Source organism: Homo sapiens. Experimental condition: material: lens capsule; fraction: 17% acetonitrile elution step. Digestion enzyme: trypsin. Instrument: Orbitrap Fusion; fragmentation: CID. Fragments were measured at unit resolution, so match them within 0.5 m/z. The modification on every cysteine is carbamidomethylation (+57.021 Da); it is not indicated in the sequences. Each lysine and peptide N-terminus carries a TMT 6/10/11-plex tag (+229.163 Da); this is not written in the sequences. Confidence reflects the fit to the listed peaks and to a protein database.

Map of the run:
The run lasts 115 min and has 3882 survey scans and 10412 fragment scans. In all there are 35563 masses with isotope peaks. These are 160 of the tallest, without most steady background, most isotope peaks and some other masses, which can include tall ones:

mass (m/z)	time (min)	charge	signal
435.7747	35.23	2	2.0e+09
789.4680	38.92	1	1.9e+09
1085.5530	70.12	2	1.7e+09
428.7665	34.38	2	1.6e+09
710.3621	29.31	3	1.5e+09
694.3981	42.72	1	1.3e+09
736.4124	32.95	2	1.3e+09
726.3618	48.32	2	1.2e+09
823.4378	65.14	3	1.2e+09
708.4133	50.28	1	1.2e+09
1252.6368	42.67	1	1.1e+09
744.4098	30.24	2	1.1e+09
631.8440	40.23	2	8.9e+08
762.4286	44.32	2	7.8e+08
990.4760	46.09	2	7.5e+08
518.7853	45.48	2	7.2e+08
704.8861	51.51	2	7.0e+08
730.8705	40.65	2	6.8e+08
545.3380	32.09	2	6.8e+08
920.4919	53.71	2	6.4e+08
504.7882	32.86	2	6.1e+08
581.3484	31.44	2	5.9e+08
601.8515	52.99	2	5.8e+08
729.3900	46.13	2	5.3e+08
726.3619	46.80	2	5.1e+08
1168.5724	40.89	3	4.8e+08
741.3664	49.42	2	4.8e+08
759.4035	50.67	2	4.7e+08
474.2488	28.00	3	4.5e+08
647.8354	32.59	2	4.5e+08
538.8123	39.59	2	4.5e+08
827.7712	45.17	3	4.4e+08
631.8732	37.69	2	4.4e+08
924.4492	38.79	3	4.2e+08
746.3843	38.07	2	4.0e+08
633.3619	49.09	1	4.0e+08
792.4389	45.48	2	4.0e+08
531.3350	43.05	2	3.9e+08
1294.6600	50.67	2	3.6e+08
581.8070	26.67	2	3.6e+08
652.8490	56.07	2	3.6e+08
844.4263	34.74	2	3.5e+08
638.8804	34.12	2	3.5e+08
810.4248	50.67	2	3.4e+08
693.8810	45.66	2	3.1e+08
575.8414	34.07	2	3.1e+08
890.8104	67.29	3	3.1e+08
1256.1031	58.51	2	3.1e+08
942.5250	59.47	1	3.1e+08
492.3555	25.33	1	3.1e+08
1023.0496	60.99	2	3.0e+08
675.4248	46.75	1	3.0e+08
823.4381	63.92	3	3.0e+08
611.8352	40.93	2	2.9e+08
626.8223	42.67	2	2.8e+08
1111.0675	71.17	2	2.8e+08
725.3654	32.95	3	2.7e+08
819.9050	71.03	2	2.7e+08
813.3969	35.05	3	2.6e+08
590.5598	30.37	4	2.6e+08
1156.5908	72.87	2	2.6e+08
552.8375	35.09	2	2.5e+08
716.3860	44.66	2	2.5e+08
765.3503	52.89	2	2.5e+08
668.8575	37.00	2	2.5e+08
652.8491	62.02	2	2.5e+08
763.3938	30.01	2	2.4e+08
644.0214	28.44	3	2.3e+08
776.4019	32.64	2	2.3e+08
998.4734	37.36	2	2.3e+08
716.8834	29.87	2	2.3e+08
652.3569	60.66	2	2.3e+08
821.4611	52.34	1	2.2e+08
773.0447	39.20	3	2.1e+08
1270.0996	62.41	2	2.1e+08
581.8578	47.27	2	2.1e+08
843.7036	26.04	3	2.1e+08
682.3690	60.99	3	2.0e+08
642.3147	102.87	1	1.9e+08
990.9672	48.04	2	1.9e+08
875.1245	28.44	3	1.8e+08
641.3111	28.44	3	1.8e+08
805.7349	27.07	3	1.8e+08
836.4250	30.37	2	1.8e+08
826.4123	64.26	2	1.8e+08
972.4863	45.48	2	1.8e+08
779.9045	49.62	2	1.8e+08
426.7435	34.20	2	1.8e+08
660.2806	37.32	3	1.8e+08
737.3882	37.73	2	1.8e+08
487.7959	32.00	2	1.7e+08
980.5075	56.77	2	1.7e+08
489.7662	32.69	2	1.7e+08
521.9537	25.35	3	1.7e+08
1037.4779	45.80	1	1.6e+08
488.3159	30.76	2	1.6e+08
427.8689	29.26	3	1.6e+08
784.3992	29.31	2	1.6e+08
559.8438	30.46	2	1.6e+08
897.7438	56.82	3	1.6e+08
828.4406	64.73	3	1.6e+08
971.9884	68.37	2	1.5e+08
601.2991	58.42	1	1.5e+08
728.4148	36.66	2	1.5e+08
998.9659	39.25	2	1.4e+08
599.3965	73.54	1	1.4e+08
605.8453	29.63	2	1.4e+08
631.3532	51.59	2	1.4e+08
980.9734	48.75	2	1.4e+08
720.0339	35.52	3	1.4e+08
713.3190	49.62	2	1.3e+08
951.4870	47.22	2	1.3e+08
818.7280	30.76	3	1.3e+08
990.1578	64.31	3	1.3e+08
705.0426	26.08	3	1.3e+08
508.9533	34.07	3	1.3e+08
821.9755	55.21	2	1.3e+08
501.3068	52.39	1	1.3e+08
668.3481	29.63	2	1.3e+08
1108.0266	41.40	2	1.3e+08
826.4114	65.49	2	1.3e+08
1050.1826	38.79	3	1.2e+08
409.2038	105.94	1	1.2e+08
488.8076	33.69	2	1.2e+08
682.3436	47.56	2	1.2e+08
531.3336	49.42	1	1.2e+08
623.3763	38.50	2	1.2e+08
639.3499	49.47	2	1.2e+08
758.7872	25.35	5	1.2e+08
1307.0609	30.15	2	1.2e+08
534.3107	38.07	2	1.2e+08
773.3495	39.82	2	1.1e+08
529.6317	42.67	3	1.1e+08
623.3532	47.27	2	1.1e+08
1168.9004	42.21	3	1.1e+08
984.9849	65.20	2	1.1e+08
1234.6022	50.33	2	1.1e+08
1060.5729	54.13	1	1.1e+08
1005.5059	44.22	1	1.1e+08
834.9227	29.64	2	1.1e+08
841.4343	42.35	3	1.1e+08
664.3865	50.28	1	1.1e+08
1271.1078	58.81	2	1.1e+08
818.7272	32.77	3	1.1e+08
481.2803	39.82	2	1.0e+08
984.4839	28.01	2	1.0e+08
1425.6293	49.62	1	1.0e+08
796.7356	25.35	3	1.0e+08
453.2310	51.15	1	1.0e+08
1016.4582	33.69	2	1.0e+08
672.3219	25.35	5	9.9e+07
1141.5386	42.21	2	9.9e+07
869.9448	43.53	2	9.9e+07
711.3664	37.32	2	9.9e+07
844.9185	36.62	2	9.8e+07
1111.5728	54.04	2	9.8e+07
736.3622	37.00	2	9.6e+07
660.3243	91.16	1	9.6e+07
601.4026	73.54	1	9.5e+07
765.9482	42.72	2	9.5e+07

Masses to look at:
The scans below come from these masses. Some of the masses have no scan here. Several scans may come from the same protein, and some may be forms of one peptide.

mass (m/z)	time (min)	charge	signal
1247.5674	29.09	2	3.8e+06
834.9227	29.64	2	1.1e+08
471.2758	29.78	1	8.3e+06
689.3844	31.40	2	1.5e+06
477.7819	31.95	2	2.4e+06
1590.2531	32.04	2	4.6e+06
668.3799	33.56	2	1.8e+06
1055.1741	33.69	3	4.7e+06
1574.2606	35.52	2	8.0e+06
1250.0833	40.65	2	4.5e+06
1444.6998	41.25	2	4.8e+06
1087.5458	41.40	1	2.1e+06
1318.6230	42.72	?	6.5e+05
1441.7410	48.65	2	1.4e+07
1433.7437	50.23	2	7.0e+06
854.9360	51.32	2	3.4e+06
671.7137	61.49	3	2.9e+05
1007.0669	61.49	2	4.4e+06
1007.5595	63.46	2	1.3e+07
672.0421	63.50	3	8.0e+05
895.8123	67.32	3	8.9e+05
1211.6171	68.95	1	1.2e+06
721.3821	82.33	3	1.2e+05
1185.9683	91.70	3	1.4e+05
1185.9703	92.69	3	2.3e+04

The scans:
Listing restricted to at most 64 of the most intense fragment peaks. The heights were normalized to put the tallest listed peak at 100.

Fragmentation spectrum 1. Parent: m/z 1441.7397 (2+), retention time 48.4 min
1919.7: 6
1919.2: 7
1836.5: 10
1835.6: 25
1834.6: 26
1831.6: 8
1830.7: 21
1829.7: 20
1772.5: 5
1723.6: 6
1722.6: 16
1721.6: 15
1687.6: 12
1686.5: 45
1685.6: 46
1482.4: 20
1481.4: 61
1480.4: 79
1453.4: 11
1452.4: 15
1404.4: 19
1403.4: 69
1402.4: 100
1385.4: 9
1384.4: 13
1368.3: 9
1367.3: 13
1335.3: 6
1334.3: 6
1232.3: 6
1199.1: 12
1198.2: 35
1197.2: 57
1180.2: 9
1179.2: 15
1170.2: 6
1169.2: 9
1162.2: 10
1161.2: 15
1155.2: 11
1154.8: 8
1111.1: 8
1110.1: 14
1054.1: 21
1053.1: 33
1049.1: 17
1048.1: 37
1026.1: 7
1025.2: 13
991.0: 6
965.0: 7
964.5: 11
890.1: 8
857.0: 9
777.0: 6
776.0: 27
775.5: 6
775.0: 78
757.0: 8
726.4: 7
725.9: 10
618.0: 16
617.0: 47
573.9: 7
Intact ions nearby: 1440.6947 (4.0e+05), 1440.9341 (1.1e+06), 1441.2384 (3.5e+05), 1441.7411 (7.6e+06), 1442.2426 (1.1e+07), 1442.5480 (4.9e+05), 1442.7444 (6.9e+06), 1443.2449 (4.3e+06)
Fragment annotation:
- 617.0: y4
- 775.0: y6 +GT
- 890.1: y7 +D
- 991.0: y8 +T
- 1048.1: y9 +G
- 1161.2: y10 +I
- 1232.3: y11 +A
- 1402.4: y13 +P[+15.9949]G
- 1685.6: y16 +P[+15.9949]GL
- 1772.5: y17 +S
- 1829.7: y18 +G
- 965.0: y19++ +V
- 1155.2: y23++
- 573.9: b4
- 857.0: b7 +P[+15.9949]P[+15.9949]G
- 1053.1: b9 +PV
- 1110.1: b10 +G
- 1197.2: b11 +S
- 1367.3: b13 +P[+15.9949]G
- 1480.4: b14 +L
- 1721.6: b17 +P[+15.9949]GA
- 1834.6: b18 +I
- 757.0: y6-H2O
- 1384.4: y13-H2O
- 1179.2: b11-H2O
- 1025.2: a9
- 1169.2: a11
- 1452.4: a14
- 618.0: y4 isotope
- 1049.1: y9 isotope
- 1054.1: b9 isotope
- 1111.1: b10 isotope
- 1162.2: y10 isotope
- 1180.2: b11-H2O isotope
- 1198.2: b11 isotope
- 1368.3: b13 isotope
- 1385.4: y13-H2O isotope
- 1403.4: y13 isotope
- 1481.4: b14 isotope
- 1686.5: y16 isotope
- 1722.6: b17 isotope
- 1830.7: y18 isotope
- 1835.6: b18 isotope
Candidate: GETGP[+15.9949]P[+15.9949]GPVGSP[+15.9949]GLP[+15.9949]GAIGTDGTP[+15.9949]GAK
Confidence: uncertain
Other candidates: GETGPP[+15.9949]GP[+15.9949]VGSP[+15.9949]GLP[+15.9949]GAIGTDGTP[+15.9949]GAK [outside chance]
These differ only in where the modification sits.
From: Collagen alpha-2(V) chain (COL5A2, P05997), if the peptide is right

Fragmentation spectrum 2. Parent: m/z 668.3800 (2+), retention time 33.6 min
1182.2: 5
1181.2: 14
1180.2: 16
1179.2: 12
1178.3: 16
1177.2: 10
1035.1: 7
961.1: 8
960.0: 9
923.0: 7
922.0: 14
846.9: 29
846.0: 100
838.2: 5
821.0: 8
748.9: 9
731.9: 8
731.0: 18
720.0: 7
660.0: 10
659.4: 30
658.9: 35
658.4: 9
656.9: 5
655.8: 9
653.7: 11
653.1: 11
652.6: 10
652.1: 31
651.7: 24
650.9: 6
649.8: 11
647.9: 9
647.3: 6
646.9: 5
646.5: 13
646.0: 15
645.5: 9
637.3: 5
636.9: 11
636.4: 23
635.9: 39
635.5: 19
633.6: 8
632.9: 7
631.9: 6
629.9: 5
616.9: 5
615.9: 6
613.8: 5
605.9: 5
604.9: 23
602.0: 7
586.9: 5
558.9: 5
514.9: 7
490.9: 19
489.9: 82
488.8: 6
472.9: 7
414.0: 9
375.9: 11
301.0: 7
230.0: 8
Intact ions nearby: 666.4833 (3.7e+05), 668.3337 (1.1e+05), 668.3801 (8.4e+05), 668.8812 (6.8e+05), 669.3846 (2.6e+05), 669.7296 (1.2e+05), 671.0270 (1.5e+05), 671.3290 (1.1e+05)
Fragment annotation:
- 375.9: y1 +K
- 489.9: y2 +N
- 604.9: y3 +N[+0.9840]
- 821.0: y5 +SE
- 922.0: y6 +T
- 1035.1: y7 +L
- 301.0: b1 +A
- 414.0: b2 +L
- 514.9: b3 +T
- 602.0: b4 +S
- 731.0: b5 +E
- 846.0: b6 +N[+0.9840]
- 960.0: b7 +N
- 472.9: y2-NH3
- 586.9: y3-H2O
- 658.9: p-H2O++
- 490.9: y2 isotope
- 605.9: y3 isotope
- 731.9: b5 isotope
- 846.9: b6 isotope
- 923.0: y6 isotope
Candidate: ALTSEN[+0.9840]NK
Confidence: probable
From: Neurotrophin-3 (NTF3, P20783)

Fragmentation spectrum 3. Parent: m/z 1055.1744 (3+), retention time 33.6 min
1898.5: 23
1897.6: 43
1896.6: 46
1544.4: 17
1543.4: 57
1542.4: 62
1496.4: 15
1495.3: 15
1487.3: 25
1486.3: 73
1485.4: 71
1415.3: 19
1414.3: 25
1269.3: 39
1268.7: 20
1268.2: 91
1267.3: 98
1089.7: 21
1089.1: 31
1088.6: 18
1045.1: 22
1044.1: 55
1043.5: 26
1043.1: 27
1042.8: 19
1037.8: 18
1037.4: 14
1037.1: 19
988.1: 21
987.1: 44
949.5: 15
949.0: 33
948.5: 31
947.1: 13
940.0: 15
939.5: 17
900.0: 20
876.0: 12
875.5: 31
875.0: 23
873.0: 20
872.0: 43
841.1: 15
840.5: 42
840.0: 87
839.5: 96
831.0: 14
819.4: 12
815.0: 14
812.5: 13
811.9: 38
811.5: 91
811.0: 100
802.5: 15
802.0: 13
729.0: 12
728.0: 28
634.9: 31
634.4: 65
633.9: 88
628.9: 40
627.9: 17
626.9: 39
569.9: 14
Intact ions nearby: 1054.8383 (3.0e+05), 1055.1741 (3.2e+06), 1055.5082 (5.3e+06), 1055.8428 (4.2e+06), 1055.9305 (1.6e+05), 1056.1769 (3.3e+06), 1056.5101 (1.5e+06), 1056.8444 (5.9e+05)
Fragment annotation:
- 569.9: y5
- 626.9: y6 +G
- 728.0: y7 +T
- 815.0: y8 +S
- 872.0: y9 +G
- 1267.3: y13
- 811.0: y17++
- 839.5: y18++ +G
- 875.5: y19++ +A
- 947.1: y21++ +GS
- 1089.1: y24++ +GP[+15.9949]P[+15.9949]
- 628.9: b5
- 900.0: b8 +P[+15.9949]GT
- 987.1: b9 +S
- 1044.1: b10 +G
- 1414.3: b14
- 1485.4: b15 +A
- 1542.4: b16 +G
- 1896.6: b20
- 949.0: b20++
- 1268.7: b27++
- 1495.3: b32++
- 939.5: b20-H2O++
- 627.9: y6 isotope
- 729.0: y7 isotope
- 873.0: y9 isotope
- 988.1: b9 isotope
- 1045.1: b10 isotope
- 1268.2: y13 isotope
- 1415.3: b14 isotope
- 1543.4: b16 isotope
- 1897.6: b20 isotope
Candidate: GPTGSP[+15.9949]GTSGP[+15.9949]P[+15.9949]GSAGPP[+15.9949]GSP[+15.9949]GPQGSTGPQGIR
Confidence: outside chance
Other candidates: GP[+15.9949]TGSP[+15.9949]GTSGPP[+15.9949]GSAGPP[+15.9949]GSP[+15.9949]GPQGSTGPQGIR [outside chance]
These differ only in where the modification sits.
From: Collagen alpha-2(V) chain (COL5A2, P05997), if the peptide is right

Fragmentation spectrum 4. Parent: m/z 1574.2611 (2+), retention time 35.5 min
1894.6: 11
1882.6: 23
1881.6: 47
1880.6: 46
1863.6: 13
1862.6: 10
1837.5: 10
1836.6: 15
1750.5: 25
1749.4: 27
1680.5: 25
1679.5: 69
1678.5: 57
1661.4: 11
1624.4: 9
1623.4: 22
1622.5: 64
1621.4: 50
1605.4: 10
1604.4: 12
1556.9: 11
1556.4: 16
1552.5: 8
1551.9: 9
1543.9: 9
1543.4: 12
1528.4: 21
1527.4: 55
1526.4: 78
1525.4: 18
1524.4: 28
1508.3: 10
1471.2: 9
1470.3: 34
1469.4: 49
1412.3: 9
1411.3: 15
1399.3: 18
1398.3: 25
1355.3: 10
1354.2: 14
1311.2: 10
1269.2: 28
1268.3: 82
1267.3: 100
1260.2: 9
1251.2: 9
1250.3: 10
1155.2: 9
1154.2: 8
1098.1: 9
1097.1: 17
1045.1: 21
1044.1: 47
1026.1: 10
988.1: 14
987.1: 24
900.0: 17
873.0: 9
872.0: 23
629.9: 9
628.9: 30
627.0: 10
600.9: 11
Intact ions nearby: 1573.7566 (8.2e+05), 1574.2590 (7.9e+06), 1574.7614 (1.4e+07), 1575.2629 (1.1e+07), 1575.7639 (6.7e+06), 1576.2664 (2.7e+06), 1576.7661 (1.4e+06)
Fragment annotation:
- 627.0: y6
- 872.0: y9 +GST
- 1097.1: y11 +PQ
- 1154.2: y12 +G
- 1267.3: y13 +P[+15.9949]
- 1354.2: y14 +S
- 1411.3: y15 +G
- 1524.4: y16 +P[+15.9949]
- 1621.4: y17 +P
- 1678.5: y18 +G
- 1749.4: y19 +A
- 1836.6: y20 +S
- 628.9: b5
- 900.0: b8 +P[+15.9949]GT
- 987.1: b9 +S
- 1044.1: b10 +G
- 1311.2: b13 +PP[+15.9949]G
- 1398.3: b14 +S
- 1469.4: b15 +A
- 1526.4: b16 +G
- 1880.6: b20
- 1250.3: y13-NH3
- 1604.4: y17-NH3
- 1661.4: y18-NH3
- 1026.1: b10-H2O
- 1508.3: b16-H2O
- 1862.6: b20-H2O
- 629.9: b5 isotope
- 873.0: y9 isotope
- 988.1: b9 isotope
- 1045.1: b10 isotope
- 1098.1: y11 isotope
- 1251.2: y13-NH3 isotope
- 1268.3: y13 isotope
- 1355.3: y14 isotope
- 1399.3: b14 isotope
- 1412.3: y15 isotope
- 1470.3: b15 isotope
- 1525.4: y16 isotope
- 1527.4: b16 isotope
- 1679.5: y18 isotope
- 1750.5: y19 isotope
- 1837.5: y20 isotope
- 1881.6: b20 isotope
Candidate: GPTGSP[+15.9949]GTSGPP[+15.9949]GSAGPP[+15.9949]GSP[+15.9949]GPQGSTGPQGIR
Confidence: uncertain
From: Collagen alpha-2(V) chain (COL5A2, P05997), if the peptide is right

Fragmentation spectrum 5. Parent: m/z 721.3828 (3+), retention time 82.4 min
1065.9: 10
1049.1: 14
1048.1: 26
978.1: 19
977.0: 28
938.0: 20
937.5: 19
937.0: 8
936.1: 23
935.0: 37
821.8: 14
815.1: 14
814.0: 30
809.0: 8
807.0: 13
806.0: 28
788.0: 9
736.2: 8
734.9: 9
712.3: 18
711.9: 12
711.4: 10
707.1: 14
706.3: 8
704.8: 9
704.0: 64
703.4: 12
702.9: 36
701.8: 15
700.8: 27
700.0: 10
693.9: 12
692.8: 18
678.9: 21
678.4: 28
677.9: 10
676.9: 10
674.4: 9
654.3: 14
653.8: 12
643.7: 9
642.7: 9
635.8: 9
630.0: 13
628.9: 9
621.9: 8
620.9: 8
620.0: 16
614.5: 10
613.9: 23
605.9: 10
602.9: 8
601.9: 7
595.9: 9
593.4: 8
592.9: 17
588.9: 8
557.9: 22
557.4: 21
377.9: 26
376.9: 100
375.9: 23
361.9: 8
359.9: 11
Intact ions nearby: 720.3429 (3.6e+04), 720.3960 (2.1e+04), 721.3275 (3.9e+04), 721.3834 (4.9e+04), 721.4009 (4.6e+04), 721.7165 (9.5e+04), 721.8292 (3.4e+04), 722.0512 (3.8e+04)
Fragment annotation:
- 806.0: y6
- 935.0: y7 +Q[+0.9840]
- 1048.1: y8 +L
- 592.9: y9++ +H
- 674.4: y10++ +Y
- 630.0: b4
- 814.0: b6 +AI
- 977.0: b7 +Y
- 557.4: b8++ +H
- 613.9: b9++ +L
- 678.4: b10++ +Q[+0.9840]
- 734.9: b11++ +L
- 809.0: b12++ +F
- 937.5: b14++ +EE
- 788.0: y6-H2O
- 807.0: y6 isotope
- 815.1: b6 isotope
- 936.1: y7 isotope
- 978.1: b7 isotope
- 1049.1: y8 isotope
Candidate: EAEAAIYHLQ[+0.9840]LFEELR
Confidence: favoured
From: Pyruvate kinase PKM (PKM, P14618), if the peptide is right

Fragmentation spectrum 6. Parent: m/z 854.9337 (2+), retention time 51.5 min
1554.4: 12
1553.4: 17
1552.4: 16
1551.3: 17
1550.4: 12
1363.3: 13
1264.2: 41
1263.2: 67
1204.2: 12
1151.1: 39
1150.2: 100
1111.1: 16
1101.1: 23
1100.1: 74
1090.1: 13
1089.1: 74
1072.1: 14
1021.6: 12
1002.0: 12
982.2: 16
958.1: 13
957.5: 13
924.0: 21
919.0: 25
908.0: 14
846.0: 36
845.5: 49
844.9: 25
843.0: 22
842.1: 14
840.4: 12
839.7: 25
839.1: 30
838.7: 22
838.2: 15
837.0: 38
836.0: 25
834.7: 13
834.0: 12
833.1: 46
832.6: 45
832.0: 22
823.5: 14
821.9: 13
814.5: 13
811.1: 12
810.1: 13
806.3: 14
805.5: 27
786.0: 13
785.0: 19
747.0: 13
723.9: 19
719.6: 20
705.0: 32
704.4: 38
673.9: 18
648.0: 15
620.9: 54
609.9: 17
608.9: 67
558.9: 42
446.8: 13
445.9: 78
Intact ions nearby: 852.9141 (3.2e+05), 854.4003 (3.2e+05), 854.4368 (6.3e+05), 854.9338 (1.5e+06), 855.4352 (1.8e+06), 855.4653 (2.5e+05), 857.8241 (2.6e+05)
Fragment annotation:
- 608.9: y5
- 723.9: y6 +D
- 924.0: y8 +AE
- 1150.2: y10 +PE
- 1263.2: y11 +I
- 445.9: b2 +TD
- 558.9: b3 +I
- 785.0: b5 +PE
- 1100.1: b8 +AED
- 836.0: y7-NH3
- 845.5: p-H2O++
- 446.8: b2 isotope
- 609.9: y5 isotope
- 1101.1: b8 isotope
- 1151.1: y10 isotope
- 1264.2: y11 isotope
Candidate: TDIPEAEDVYATR
Confidence: favoured
From: Leucine-rich repeat LGI family member 4 (LGI4, Q8N135), if the peptide is right

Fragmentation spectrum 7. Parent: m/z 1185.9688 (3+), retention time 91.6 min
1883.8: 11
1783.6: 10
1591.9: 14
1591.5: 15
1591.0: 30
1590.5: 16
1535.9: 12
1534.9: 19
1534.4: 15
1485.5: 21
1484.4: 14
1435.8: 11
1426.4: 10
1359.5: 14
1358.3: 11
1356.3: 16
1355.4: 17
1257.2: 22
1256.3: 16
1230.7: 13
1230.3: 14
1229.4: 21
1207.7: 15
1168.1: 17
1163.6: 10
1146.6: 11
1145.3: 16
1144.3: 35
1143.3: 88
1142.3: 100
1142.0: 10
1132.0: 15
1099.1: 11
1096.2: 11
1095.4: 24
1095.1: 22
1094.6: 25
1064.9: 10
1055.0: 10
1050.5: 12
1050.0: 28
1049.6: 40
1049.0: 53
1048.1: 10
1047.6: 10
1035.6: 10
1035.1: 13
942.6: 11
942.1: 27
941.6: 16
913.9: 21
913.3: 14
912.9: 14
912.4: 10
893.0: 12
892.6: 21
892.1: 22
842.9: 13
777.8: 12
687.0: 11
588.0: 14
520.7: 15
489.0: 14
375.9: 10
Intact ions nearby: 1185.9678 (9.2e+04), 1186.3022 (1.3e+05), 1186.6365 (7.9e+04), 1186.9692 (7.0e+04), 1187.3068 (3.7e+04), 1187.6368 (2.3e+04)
Fragment annotation:
- 375.9: y1 +K
- 489.0: y2 +I
- 588.0: y3 +V
- 687.0: y4 +V
- 1142.3: y9
- 1229.4: y10 +S
- 1358.3: y11 +E
- 1256.3: b10
- 1355.4: b11 +V
- 1783.6: b15
- 892.1: b15++
- 942.1: b16++ +V
- 1035.1: b18++ +DA
- 1163.6: b20++ +EE
- 1207.7: b21++ +S
- 1534.4: b28++
- 1591.0: b29++ +I
- 1484.4: b12 or b27++
- 1230.3: y10 isotope
- 1356.3: b11 isotope
Candidate: ASSEAPEELIVEAEVVDAEESPSATVVVIK
Confidence: probable
From: Protein MGARP (MGARP, Q8TDB4)

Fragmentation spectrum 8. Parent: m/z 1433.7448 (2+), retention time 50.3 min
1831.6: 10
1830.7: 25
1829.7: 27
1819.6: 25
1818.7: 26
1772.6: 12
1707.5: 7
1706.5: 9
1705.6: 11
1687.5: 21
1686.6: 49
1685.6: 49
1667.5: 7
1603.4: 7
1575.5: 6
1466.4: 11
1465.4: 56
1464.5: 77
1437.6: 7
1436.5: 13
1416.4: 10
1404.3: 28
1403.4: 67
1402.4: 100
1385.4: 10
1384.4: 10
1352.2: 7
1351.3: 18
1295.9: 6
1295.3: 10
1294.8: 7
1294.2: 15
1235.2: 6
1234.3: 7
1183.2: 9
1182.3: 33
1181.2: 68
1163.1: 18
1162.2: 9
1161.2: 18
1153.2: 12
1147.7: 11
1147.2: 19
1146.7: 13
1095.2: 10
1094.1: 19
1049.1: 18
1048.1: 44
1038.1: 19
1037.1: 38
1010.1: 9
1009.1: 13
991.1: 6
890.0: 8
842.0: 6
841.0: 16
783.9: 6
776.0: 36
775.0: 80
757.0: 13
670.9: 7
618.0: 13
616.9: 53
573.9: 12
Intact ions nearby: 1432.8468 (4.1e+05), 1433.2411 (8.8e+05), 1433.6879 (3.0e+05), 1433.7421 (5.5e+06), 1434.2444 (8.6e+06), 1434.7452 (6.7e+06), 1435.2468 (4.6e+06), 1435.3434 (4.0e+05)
Fragment annotation:
- 616.9: y4
- 775.0: y6 +GT
- 890.0: y7 +D
- 991.1: y8 +T
- 1048.1: y9 +G
- 1161.2: y10 +I
- 1402.4: y13 +P[+15.9949]GA
- 1685.6: y16 +P[+15.9949]GL
- 1772.6: y17 +S
- 1829.7: y18 +G
- 1146.7: y23++
- 573.9: b4
- 670.9: b5 +P
- 783.9: b6 +P[+15.9949]
- 841.0: b7 +G
- 1037.1: b9 +PV
- 1094.1: b10 +G
- 1181.2: b11 +S
- 1294.2: b12 +P[+15.9949]
- 1351.3: b13 +G
- 1464.5: b14 +L
- 1705.6: b17 +P[+15.9949]GA
- 1818.7: b18 +I
- 1384.4: y13-H2O
- 1667.5: y16-H2O
- 1163.1: b11-H2O
- 1009.1: a9
- 1153.2: a11
- 618.0: y4 isotope
- 776.0: y6 isotope
- 842.0: b7 isotope
- 1038.1: b9 isotope
- 1049.1: y9 isotope
- 1095.2: b10 isotope
- 1162.2: y10 isotope
- 1182.3: b11 isotope
- 1352.2: b13 isotope
- 1385.4: y13-H2O isotope
- 1403.4: y13 isotope
- 1465.4: b14 isotope
- 1686.6: y16 isotope
- 1706.5: b17 isotope
- 1819.6: b18 isotope
- 1830.7: y18 isotope
Candidate: GETGPP[+15.9949]GPVGSP[+15.9949]GLP[+15.9949]GAIGTDGTP[+15.9949]GAK
Confidence: favoured
From: Collagen alpha-2(V) chain (COL5A2, P05997), if the peptide is right

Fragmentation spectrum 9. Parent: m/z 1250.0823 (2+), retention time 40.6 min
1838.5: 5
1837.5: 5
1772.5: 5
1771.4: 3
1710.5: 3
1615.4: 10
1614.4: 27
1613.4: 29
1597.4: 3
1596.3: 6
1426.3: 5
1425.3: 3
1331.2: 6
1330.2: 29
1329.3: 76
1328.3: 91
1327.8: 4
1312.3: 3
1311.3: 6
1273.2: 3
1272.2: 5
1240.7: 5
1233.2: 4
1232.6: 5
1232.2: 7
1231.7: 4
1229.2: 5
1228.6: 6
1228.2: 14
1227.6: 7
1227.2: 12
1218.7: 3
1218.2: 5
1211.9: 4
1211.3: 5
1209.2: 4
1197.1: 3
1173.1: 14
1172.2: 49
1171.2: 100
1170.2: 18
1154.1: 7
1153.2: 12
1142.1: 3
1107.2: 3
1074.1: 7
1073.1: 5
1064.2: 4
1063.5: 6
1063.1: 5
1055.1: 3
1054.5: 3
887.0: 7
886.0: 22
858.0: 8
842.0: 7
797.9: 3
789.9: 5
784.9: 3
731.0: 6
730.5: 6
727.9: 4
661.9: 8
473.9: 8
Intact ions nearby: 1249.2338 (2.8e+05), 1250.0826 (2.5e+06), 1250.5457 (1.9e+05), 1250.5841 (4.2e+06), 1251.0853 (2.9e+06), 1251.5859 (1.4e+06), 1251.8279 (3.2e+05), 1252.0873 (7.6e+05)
Fragment annotation:
- 473.9: y4
- 661.9: y6 +GM
- 789.9: y7 +Q
- 1073.1: y10 +P[+15.9949]GL
- 1170.2: y11 +P
- 1227.2: y12 +G
- 1328.3: y13 +T
- 1613.4: y16 +P[+15.9949]GD
- 1771.4: y18 +GT
- 727.9: b6
- 784.9: b7 +G
- 1171.2: b11
- 1272.2: b12 +T
- 1837.5: b18
- 1055.1: y10-H2O
- 1209.2: y12-H2O
- 1425.3: y14-H2O
- 1153.2: b11-H2O or y11-NH3
- 1172.2: b11 isotope
- 1273.2: b12 isotope
- 1614.4: y16 isotope
- 1838.5: b18 isotope
Candidate: GSP[+15.9949]GPSGTP[+15.9949]GDTGPP[+15.9949]GLQGMP[+15.9949]GER
Confidence: uncertain
From: Collagen alpha-2(V) chain (COL5A2, P05997), if the peptide is right

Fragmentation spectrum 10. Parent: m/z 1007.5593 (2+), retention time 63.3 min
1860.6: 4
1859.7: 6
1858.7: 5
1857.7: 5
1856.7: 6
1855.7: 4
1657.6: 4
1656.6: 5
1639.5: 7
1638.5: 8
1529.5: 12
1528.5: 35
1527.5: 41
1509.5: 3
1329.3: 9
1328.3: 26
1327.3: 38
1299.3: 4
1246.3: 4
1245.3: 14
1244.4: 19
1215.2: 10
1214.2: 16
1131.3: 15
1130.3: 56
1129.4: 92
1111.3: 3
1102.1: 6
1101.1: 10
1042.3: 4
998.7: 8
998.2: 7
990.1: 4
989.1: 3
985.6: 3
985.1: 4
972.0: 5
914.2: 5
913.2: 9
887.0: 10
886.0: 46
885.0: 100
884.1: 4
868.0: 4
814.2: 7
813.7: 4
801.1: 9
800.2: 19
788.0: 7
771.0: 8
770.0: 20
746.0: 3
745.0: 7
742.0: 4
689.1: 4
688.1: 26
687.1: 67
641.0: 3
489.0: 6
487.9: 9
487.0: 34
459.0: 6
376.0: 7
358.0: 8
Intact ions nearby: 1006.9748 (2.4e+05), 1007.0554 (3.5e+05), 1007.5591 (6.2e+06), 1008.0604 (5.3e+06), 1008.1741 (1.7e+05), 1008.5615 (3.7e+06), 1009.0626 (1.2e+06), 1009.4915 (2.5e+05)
Fragment annotation:
- 376.0: y1 +K
- 489.0: y2 +L
- 687.1: y4 +PT
- 800.2: y5 +L
- 913.2: y6 +I
- 1042.3: y7 +E
- 1129.4: y8 +S
- 1244.4: y9 +N[+0.9840]
- 1527.5: y12 +PGE
- 1656.6: y13 +E
- 487.0: b2 +QE
- 641.0: b4 +PG
- 770.0: b5 +E
- 885.0: b6 +N[+0.9840]
- 972.0: b7 +S
- 1101.1: b8 +E
- 1214.2: b9 +I
- 1327.3: b10 +L
- 1111.3: y8-H2O
- 1509.5: y12-H2O
- 868.0: b6-NH3
- 459.0: a2
- 742.0: a5
- 1299.3: a10
- 998.2: p-H2O++
- 487.9: b2 isotope
- 688.1: y4 isotope
- 771.0: b5 isotope
- 801.1: y5 isotope
- 886.0: b6 isotope
- 914.2: y6 isotope
- 1102.1: b8 isotope
- 1130.3: y8 isotope
- 1215.2: b9 isotope
- 1245.3: y9 isotope
- 1328.3: b10 isotope
- 1528.5: y12 isotope
- 1657.6: y13 isotope
Candidate: QEPGEN[+0.9840]SEILPTLK
Confidence: secure
From: Glutathione peroxidase 3 (GPX3, P22352)

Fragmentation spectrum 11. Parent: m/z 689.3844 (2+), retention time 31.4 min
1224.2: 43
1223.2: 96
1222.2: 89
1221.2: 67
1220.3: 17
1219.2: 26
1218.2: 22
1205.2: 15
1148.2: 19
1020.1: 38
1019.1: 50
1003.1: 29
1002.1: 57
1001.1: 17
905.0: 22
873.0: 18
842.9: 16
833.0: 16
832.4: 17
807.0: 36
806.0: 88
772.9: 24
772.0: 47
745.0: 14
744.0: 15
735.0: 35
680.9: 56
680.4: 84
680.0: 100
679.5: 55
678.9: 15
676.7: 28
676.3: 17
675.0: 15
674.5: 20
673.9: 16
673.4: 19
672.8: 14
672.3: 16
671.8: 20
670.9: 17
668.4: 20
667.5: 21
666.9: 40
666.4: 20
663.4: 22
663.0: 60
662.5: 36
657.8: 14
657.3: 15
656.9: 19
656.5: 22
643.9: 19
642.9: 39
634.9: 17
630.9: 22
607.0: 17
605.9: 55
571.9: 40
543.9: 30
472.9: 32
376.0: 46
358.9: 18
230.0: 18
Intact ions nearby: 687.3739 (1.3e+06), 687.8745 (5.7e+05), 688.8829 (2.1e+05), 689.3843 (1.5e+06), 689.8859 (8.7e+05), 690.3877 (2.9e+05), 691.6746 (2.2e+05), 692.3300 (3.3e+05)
Fragment annotation:
- 376.0: y1 +K
- 605.9: y3 +TE
- 735.0: y4 +E
- 806.0: y5 +A
- 1019.1: y7 +NV
- 472.9: b2 +EN
- 571.9: b3 +V
- 642.9: b4 +A
- 772.0: b5 +E
- 873.0: b6 +T
- 1002.1: b7 +E
- 543.9: a3
- 744.0: a5
- 358.9: b1 or y1-NH3
- 680.0: p-H2O++
- 607.0: y3 isotope
- 643.9: b4 isotope
- 772.9: b5 isotope
- 807.0: y5 isotope
- 1003.1: b7 isotope
- 1020.1: y7 isotope
Candidate: ENVAETEK
Confidence: secure
From: Protein MGARP (MGARP, Q8TDB4)

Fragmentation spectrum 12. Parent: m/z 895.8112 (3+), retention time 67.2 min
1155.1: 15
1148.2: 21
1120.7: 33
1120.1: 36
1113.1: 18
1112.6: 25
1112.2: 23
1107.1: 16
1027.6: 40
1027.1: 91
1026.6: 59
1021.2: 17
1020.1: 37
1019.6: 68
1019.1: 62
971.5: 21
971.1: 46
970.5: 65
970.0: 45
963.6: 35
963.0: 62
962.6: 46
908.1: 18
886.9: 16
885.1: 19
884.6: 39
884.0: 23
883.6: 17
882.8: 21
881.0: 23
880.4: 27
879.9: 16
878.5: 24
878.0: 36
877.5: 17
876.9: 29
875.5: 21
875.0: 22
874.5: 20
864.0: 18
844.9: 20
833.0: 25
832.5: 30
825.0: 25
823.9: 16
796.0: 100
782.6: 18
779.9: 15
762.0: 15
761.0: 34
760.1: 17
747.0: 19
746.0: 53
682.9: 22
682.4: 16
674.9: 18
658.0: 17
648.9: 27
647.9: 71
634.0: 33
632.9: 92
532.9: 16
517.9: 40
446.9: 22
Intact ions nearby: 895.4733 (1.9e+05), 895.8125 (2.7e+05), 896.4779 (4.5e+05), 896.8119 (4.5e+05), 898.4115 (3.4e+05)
Fragment annotation: -
Candidate: no reliable match

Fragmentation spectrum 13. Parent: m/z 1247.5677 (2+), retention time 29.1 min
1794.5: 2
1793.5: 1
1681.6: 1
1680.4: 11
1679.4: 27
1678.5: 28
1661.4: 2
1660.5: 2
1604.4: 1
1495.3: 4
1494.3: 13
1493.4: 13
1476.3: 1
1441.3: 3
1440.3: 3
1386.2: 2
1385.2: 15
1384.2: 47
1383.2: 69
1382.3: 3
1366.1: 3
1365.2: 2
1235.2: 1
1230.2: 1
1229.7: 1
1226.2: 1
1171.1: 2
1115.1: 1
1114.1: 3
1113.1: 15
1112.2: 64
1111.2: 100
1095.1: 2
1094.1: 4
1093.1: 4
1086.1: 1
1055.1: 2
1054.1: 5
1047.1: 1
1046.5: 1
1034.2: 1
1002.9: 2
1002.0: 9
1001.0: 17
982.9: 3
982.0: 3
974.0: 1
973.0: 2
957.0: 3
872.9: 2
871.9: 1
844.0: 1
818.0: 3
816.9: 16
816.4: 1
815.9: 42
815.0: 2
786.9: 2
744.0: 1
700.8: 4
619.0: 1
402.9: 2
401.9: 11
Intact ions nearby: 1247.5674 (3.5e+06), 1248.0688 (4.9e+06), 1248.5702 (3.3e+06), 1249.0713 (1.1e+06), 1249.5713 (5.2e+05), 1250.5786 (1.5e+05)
Fragment annotation:
- 619.0: y6
- 844.0: y9 +GPA
- 957.0: y10 +P[+15.9949]
- 1054.1: y11 +P
- 1111.2: y12 +G
- 1493.4: y16
- 1678.5: y18 +GQ
- 401.9: b2 +GD
- 700.8: b5 +P[+15.9949]GE
- 815.9: b6 +D
- 872.9: b7 +G
- 1001.0: b8 +Q
- 1383.2: b12
- 1440.3: b13 +G
- 1093.1: y12-H2O
- 1094.1: y12-NH3
- 1661.4: y18-NH3
- 1365.2: b12-H2O
- 1366.1: b12-NH3
- 973.0: a8
- 402.9: b2 isotope
- 1002.0: b8 isotope
- 1055.1: y11 isotope
- 1095.1: y12-NH3 isotope
- 1112.2: y12 isotope
- 1384.2: b12 isotope
- 1441.3: b13 isotope
- 1494.3: y16 isotope
- 1679.4: y18 isotope
Candidate: GDP[+15.9949]GEDGQP[+15.9949]GPDGPP[+15.9949]GPAGTTGQR
Confidence: favoured
From: Collagen alpha-2(V) chain (COL5A2, P05997), if the peptide is right

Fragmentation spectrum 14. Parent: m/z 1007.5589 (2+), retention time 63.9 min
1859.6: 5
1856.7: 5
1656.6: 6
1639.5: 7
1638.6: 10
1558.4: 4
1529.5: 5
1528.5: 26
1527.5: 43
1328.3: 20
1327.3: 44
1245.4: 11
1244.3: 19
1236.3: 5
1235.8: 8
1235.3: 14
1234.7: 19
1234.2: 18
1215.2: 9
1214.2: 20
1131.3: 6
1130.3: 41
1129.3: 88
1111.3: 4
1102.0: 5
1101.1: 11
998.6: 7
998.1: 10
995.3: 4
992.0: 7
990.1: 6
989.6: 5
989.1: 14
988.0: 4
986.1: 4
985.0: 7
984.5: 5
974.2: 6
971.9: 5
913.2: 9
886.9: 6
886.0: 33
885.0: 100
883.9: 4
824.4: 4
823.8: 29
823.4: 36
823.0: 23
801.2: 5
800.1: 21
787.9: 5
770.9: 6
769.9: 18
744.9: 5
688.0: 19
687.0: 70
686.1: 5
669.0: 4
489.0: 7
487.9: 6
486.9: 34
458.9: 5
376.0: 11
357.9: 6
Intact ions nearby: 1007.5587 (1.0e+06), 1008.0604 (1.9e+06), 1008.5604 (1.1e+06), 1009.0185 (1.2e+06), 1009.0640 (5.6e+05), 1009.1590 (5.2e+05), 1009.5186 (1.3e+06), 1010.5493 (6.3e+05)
Same precursor as scan 10. The peaks in common include scan 10's y1, y2, y5, y6, y8, y9, y12 and y13.
Fragment annotation:
- 376.0: y1 +K
- 489.0: y2 +L
- 800.1: y5 +LPT
- 913.2: y6 +I
- 1129.3: y8 +SE
- 1244.3: y9 +N[+0.9840]
- 1527.5: y12 +PGE
- 1656.6: y13 +E
- 486.9: b2 +QE
- 769.9: b5 +PGE
- 885.0: b6 +N[+0.9840]
- 1101.1: b8 +SE
- 1214.2: b9 +I
- 1327.3: b10 +L
- 669.0: y4-H2O
- 1111.3: y8-H2O
- 458.9: a2
- 687.0: y4 or y10++
- 1638.6: b13 or y13-H2O
- 998.1: p-H2O++
- 487.9: b2 isotope
- 770.9: b5 isotope
- 801.2: y5 isotope
- 886.0: b6 isotope
- 1102.0: b8 isotope
- 1130.3: y8 isotope
- 1215.2: b9 isotope
- 1245.4: y9 isotope
- 1328.3: b10 isotope
- 1528.5: y12 isotope
Candidate: QEPGEN[+0.9840]SEILPTLK
Confidence: secure
From: Glutathione peroxidase 3 (GPX3, P22352)

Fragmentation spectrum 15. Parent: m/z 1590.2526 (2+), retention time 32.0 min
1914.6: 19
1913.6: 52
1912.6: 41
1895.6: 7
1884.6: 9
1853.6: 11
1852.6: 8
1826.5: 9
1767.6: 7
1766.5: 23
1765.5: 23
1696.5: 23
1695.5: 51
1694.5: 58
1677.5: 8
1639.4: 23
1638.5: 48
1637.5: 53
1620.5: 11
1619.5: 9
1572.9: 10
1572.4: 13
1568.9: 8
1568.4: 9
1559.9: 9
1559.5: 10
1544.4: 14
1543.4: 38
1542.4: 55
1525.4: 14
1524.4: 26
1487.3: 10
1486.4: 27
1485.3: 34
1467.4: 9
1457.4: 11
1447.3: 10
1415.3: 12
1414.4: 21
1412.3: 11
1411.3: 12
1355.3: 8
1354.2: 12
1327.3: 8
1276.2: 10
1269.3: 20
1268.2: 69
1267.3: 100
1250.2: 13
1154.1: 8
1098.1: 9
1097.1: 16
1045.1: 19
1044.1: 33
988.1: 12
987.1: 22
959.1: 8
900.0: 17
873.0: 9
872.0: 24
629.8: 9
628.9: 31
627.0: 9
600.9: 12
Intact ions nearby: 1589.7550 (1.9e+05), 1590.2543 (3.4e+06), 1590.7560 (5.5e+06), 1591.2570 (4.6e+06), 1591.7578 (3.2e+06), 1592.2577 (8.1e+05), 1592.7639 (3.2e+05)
Fragment annotation:
- 627.0: y6
- 1154.1: y12
- 1267.3: y13 +P[+15.9949]
- 1354.2: y14 +S
- 1411.3: y15 +G
- 1637.5: y17 +P[+15.9949]P[+15.9949]
- 1694.5: y18 +G
- 1765.5: y19 +A
- 1852.6: y20 +S
- 1447.3: y32++
- 628.9: b5
- 900.0: b8 +P[+15.9949]GT
- 987.1: b9 +S
- 1044.1: b10 +G
- 1327.3: b13 +P[+15.9949]P[+15.9949]G
- 1414.4: b14 +S
- 1485.3: b15 +A
- 1542.4: b16 +G
- 1912.6: b20
- 1250.2: y13-NH3
- 1619.5: y17-H2O
- 1620.5: y17-NH3
- 1677.5: y18-NH3
- 1467.4: b15-H2O
- 1895.6: b20-NH3
- 959.1: a9
- 1457.4: a15
- 1884.6: a20
- 872.0: y9 or a8
- 1097.1: y11 or y24++
- 1524.4: y16 or b16-H2O
- 629.8: b5 isotope
- 988.1: b9 isotope
- 1045.1: b10 isotope
- 1268.2: y13 isotope
- 1355.3: y14 isotope
- 1412.3: y15 isotope
- 1415.3: b14 isotope
- 1486.4: b15 isotope
- 1543.4: b16 isotope
- 1638.5: y17 isotope
- 1695.5: y18 isotope
- 1766.5: y19 isotope
- 1853.6: y20 isotope
- 1913.6: b20 isotope
Candidate: GPTGSP[+15.9949]GTSGP[+15.9949]P[+15.9949]GSAGP[+15.9949]P[+15.9949]GSP[+15.9949]GPQGSTGPQGIR
Confidence: uncertain
From: Collagen alpha-2(V) chain (COL5A2, P05997), if the peptide is right

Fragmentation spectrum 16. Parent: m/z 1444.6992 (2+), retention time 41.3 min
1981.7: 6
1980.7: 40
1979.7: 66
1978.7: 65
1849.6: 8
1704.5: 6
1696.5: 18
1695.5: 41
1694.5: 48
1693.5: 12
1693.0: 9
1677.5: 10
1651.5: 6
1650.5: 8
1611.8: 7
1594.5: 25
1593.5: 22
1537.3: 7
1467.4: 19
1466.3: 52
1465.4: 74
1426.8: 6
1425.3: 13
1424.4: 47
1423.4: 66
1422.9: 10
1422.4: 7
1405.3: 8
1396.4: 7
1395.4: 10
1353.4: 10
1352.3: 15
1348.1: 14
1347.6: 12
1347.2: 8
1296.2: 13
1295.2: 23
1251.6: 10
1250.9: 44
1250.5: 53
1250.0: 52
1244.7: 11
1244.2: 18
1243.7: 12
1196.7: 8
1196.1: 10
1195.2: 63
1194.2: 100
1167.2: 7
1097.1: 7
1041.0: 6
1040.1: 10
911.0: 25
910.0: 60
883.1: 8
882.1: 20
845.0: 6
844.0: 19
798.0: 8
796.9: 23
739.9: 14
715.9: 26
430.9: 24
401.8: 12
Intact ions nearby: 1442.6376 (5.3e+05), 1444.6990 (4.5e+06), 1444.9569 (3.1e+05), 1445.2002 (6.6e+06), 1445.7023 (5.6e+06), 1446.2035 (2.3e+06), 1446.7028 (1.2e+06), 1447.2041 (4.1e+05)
Fragment annotation:
- 430.9: y4
- 715.9: y7 +P[+15.9949]GD
- 844.0: y9 +GA
- 1040.1: y11 +PV
- 1097.1: y12 +G
- 1194.2: y13 +P
- 1465.4: y16 +P[+15.9949]GT
- 1978.7: y22
- 1244.2: y28++
- 401.8: b2 +GD
- 739.9: b6
- 910.0: b8 +GL
- 1167.2: b11 +P[+15.9949]GS
- 1423.4: b14 +QGA
- 1694.5: b17 +P[+15.9949]GT
- 1704.5: y19-NH3
- 1405.3: b14-H2O
- 1677.5: b17-NH3
- 882.1: a8
- 1395.4: a14
- 796.9: b7 or y18++
- 1295.2: y14 or b12
- 1352.3: b13 or y15
- 1593.5: y18 or b16
- 845.0: y9 isotope
- 911.0: b8 isotope
- 1041.0: y11 isotope
- 1195.2: y13 isotope
- 1424.4: b14 isotope
- 1466.3: y16 isotope
- 1695.5: b17 isotope
- 1979.7: y22 isotope
Candidate: GDP[+15.9949]GPAGLP[+15.9949]GSQGAP[+15.9949]GTPGPVGAP[+15.9949]GDAGQR
Confidence: uncertain
Other candidates: GDP[+15.9949]GPAGLP[+15.9949]GSQGAP[+15.9949]GTP[+15.9949]GPVGAPGDAGQR [outside chance]
These differ only in where the modification sits.
From: Collagen alpha-2(V) chain (COL5A2, P05997), if the peptide is right

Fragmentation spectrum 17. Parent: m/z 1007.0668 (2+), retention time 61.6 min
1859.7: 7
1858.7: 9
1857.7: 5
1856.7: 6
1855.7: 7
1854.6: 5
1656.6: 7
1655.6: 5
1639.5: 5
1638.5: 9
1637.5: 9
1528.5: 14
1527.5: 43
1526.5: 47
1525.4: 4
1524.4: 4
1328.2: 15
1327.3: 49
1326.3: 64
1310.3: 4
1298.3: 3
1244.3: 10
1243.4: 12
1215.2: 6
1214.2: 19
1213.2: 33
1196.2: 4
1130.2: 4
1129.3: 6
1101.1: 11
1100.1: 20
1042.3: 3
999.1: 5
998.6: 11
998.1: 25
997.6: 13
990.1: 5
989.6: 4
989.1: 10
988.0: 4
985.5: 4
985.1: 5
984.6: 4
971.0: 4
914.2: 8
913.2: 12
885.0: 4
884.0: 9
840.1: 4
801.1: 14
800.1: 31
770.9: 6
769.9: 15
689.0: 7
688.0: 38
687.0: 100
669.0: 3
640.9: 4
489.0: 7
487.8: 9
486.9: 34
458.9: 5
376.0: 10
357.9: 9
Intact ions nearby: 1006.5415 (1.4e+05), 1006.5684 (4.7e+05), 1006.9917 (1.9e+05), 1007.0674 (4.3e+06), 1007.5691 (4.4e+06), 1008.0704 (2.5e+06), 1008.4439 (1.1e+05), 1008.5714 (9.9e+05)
Compared with scan 14, the neutral mass is about 0.98 Da lighter. Recurring here: that scan's b2, b5, y1, y5, y6 and y8.
Fragment annotation:
- 376.0: y1 +K
- 687.0: y4 +PTL
- 800.1: y5 +L
- 913.2: y6 +I
- 1042.3: y7 +E
- 1129.3: y8 +S
- 1243.4: y9 +N
- 1526.5: y12 +PGE
- 1655.6: y13 +E
- 357.9: b1 +Q
- 486.9: b2 +E
- 640.9: b4 +PG
- 769.9: b5 +E
- 884.0: b6 +N
- 1100.1: b8 +SE
- 1213.2: b9 +I
- 1326.3: b10 +L
- 1524.4: b12 +PT
- 1637.5: b13 +L
- 669.0: y4-H2O
- 1196.2: b9-NH3
- 458.9: a2
- 1298.3: a10
- 997.6: p-H2O++
- 487.8: b2 isotope
- 688.0: y4 isotope
- 770.9: b5 isotope
- 801.1: y5 isotope
- 885.0: b6 isotope
- 914.2: y6 isotope
- 1101.1: b8 isotope
- 1130.2: y8 isotope
- 1214.2: b9 isotope
- 1244.3: y9 isotope
- 1327.3: b10 isotope
- 1525.4: b12 isotope
- 1527.5: y12 isotope
- 1638.5: b13 isotope
- 1656.6: y13 isotope
Candidate: QEPGENSEILPTLK
Confidence: secure
From: Glutathione peroxidase 3 (GPX3, P22352)

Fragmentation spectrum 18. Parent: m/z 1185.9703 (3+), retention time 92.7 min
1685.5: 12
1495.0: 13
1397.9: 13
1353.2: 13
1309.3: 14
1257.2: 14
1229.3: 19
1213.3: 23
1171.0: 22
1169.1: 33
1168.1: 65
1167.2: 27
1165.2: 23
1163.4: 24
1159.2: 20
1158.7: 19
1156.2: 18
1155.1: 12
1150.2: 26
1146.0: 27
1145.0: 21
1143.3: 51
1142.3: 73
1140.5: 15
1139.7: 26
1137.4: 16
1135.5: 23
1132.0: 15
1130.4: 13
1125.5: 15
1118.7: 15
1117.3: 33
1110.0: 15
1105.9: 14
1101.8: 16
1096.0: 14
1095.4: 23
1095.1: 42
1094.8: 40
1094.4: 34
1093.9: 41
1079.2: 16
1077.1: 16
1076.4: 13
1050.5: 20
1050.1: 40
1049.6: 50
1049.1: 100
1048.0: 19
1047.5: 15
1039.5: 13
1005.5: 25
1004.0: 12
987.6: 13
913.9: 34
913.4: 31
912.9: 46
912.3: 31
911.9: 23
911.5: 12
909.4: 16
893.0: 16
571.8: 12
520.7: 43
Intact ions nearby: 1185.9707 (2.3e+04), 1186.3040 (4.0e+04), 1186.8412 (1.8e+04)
Fragment annotation:
- 1125.5: b9-H2O
- 1155.1: b20-H2O++
Candidate: ASSEAPEELIVEAEVVDAEESPSATVVVIK
Confidence: uncertain
From: Protein MGARP (MGARP, Q8TDB4), if the peptide is right

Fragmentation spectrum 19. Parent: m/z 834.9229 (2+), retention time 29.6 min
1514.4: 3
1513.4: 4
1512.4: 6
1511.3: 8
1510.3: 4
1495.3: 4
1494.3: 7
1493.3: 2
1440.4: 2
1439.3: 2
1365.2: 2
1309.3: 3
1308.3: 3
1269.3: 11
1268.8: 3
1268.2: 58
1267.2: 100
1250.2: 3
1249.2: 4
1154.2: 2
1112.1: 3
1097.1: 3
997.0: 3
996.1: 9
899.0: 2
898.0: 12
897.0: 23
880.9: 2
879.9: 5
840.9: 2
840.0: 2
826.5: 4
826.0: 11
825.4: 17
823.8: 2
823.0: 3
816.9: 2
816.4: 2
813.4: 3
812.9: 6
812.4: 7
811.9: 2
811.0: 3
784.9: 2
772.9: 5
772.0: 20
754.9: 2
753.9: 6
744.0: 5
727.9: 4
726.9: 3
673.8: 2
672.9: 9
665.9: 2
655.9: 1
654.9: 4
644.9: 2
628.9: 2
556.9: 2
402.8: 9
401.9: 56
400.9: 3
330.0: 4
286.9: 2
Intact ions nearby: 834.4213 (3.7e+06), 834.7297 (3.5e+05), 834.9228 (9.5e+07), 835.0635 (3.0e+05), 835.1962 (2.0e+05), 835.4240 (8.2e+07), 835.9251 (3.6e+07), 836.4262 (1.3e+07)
Fragment annotation:
- 556.9: y5
- 726.9: y7 +P[+15.9949]G
- 840.0: y8 +P[+15.9949]
- 897.0: y9 +G
- 996.1: y10 +V
- 1097.1: y11 +T
- 1154.2: y12 +G
- 1267.2: y13 +P[+15.9949]
- 286.9: b1 +G
- 401.9: b2 +D
- 672.9: b5 +P[+15.9949]GT
- 772.0: b6 +V
- 1112.1: b10
- 1308.3: b12 +PV
- 1494.3: b14 +GE
- 823.0: y8-NH3
- 879.9: y9-NH3
- 1249.2: y13-H2O
- 654.9: b5-H2O
- 811.0: b7-H2O
- 644.9: a5
- 744.0: a6
- 825.4: p-H2O++
- 402.8: b2 isotope
- 655.9: b5-H2O isotope
- 673.8: b5 isotope
- 772.9: b6 isotope
- 811.9: b7-H2O isotope
- 823.8: y8-NH3 isotope
- 880.9: y9-NH3 isotope
- 898.0: y9 isotope
- 997.0: y10 isotope
- 1268.2: y13 isotope
- 1495.3: b14 isotope
Candidate: GDP[+15.9949]GTVGP[+15.9949]P[+15.9949]GPVGER
Confidence: favoured
From: Collagen alpha-2(V) chain (COL5A2, P05997), if the peptide is right

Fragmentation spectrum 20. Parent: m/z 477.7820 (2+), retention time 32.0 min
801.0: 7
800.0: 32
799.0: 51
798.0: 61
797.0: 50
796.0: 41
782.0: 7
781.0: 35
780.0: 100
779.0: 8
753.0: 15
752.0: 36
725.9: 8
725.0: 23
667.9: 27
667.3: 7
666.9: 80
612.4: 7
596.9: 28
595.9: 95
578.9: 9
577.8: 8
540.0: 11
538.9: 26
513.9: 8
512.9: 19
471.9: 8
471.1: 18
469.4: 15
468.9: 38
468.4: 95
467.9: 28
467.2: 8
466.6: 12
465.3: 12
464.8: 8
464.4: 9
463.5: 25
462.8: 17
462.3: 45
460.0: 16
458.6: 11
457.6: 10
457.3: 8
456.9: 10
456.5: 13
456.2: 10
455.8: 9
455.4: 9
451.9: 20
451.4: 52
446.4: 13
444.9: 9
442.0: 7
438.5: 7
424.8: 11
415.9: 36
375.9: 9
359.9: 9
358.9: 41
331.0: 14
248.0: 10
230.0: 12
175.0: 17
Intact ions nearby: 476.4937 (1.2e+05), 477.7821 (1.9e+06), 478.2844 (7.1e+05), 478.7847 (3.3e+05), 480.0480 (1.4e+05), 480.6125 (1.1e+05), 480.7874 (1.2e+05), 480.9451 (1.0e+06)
Fragment annotation:
- 442.0: y4
- 538.9: y5 +P
- 595.9: y6 +G
- 358.9: b1 +E
- 415.9: b2 +G
- 512.9: b3 +P
- 666.9: b5 +PG
- 780.0: b6 +L
- 331.0: a1
- 468.4: p-H2O++
- 359.9: b1 isotope
- 513.9: b3 isotope
- 540.0: y5 isotope
- 596.9: y6 isotope
- 781.0: b6 isotope
Candidate: EGPPGLR
Confidence: favoured
From: Collagen alpha-2(V) chain (COL5A2, P05997) (or a close relative), if the peptide is right

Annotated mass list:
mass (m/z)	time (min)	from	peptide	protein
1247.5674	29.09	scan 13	GDP[+15.9949]GEDGQP[+15.9949]GPDGPP[+15.9949]GPAGTTGQR (uncertain)	COL5A2, if the peptide is right
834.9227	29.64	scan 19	GDP[+15.9949]GTVGP[+15.9949]P[+15.9949]GPVGER (uncertain)	COL5A2, if the peptide is right
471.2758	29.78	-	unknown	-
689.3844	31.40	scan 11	ENVAETEK	MGARP
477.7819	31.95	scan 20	EGPPGLR (uncertain)	COL5A2 (or a close relative), if the peptide is right
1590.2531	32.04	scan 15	GPTGSP[+15.9949]GTSGP[+15.9949]P[+15.9949]GSAGP[+15.9949]P[+15.9949]GSP[+15.9949]GPQGSTGPQGIR (uncertain)	COL5A2, if the peptide is right
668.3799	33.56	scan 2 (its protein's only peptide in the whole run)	ALTSEN[+0.9840]NK	NTF3 (rests on one peptide)
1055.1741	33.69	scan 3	GPTGSP[+15.9949]GTSGP[+15.9949]P[+15.9949]GSAGPP[+15.9949]GSP[+15.9949]GPQGSTGPQGIR (only a guess)	COL5A2, if the peptide is right
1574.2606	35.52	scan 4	GPTGSP[+15.9949]GTSGPP[+15.9949]GSAGPP[+15.9949]GSP[+15.9949]GPQGSTGPQGIR (uncertain)	COL5A2, if the peptide is right
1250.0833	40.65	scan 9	GSP[+15.9949]GPSGTP[+15.9949]GDTGPP[+15.9949]GLQGMP[+15.9949]GER (uncertain)	COL5A2, if the peptide is right
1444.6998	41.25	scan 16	GDP[+15.9949]GPAGLP[+15.9949]GSQGAP[+15.9949]GTPGPVGAP[+15.9949]GDAGQR (uncertain)	COL5A2, if the peptide is right
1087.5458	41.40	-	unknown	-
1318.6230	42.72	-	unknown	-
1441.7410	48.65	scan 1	GETGP[+15.9949]P[+15.9949]GPVGSP[+15.9949]GLP[+15.9949]GAIGTDGTP[+15.9949]GAK (only a guess)	COL5A2, if the peptide is right
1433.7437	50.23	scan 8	GETGPP[+15.9949]GPVGSP[+15.9949]GLP[+15.9949]GAIGTDGTP[+15.9949]GAK (uncertain)	COL5A2, if the peptide is right
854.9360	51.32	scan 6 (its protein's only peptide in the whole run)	TDIPEAEDVYATR (uncertain)	LGI4, if the peptide is right (rests on one peptide)
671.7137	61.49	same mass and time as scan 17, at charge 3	QEPGENSEILPTLK	GPX3
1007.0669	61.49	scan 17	QEPGENSEILPTLK	GPX3
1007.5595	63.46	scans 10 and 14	QEPGEN[+0.9840]SEILPTLK	GPX3
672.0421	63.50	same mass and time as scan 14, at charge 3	QEPGEN[+0.9840]SEILPTLK	GPX3
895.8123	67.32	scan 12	unknown	-
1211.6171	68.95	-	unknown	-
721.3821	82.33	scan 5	EAEAAIYHLQ[+0.9840]LFEELR (uncertain)	PKM, if the peptide is right
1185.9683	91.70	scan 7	ASSEAPEELIVEAEVVDAEESPSATVVVIK	MGARP
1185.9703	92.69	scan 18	ASSEAPEELIVEAEVVDAEESPSATVVVIK (uncertain)	MGARP, if the peptide is right

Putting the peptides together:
- Scans 7 and 11: 2 peptides of Protein MGARP (MGARP, Q8TDB4). These scans cover residues 97-134 of its 240 residues. Scan 18 may belong here too.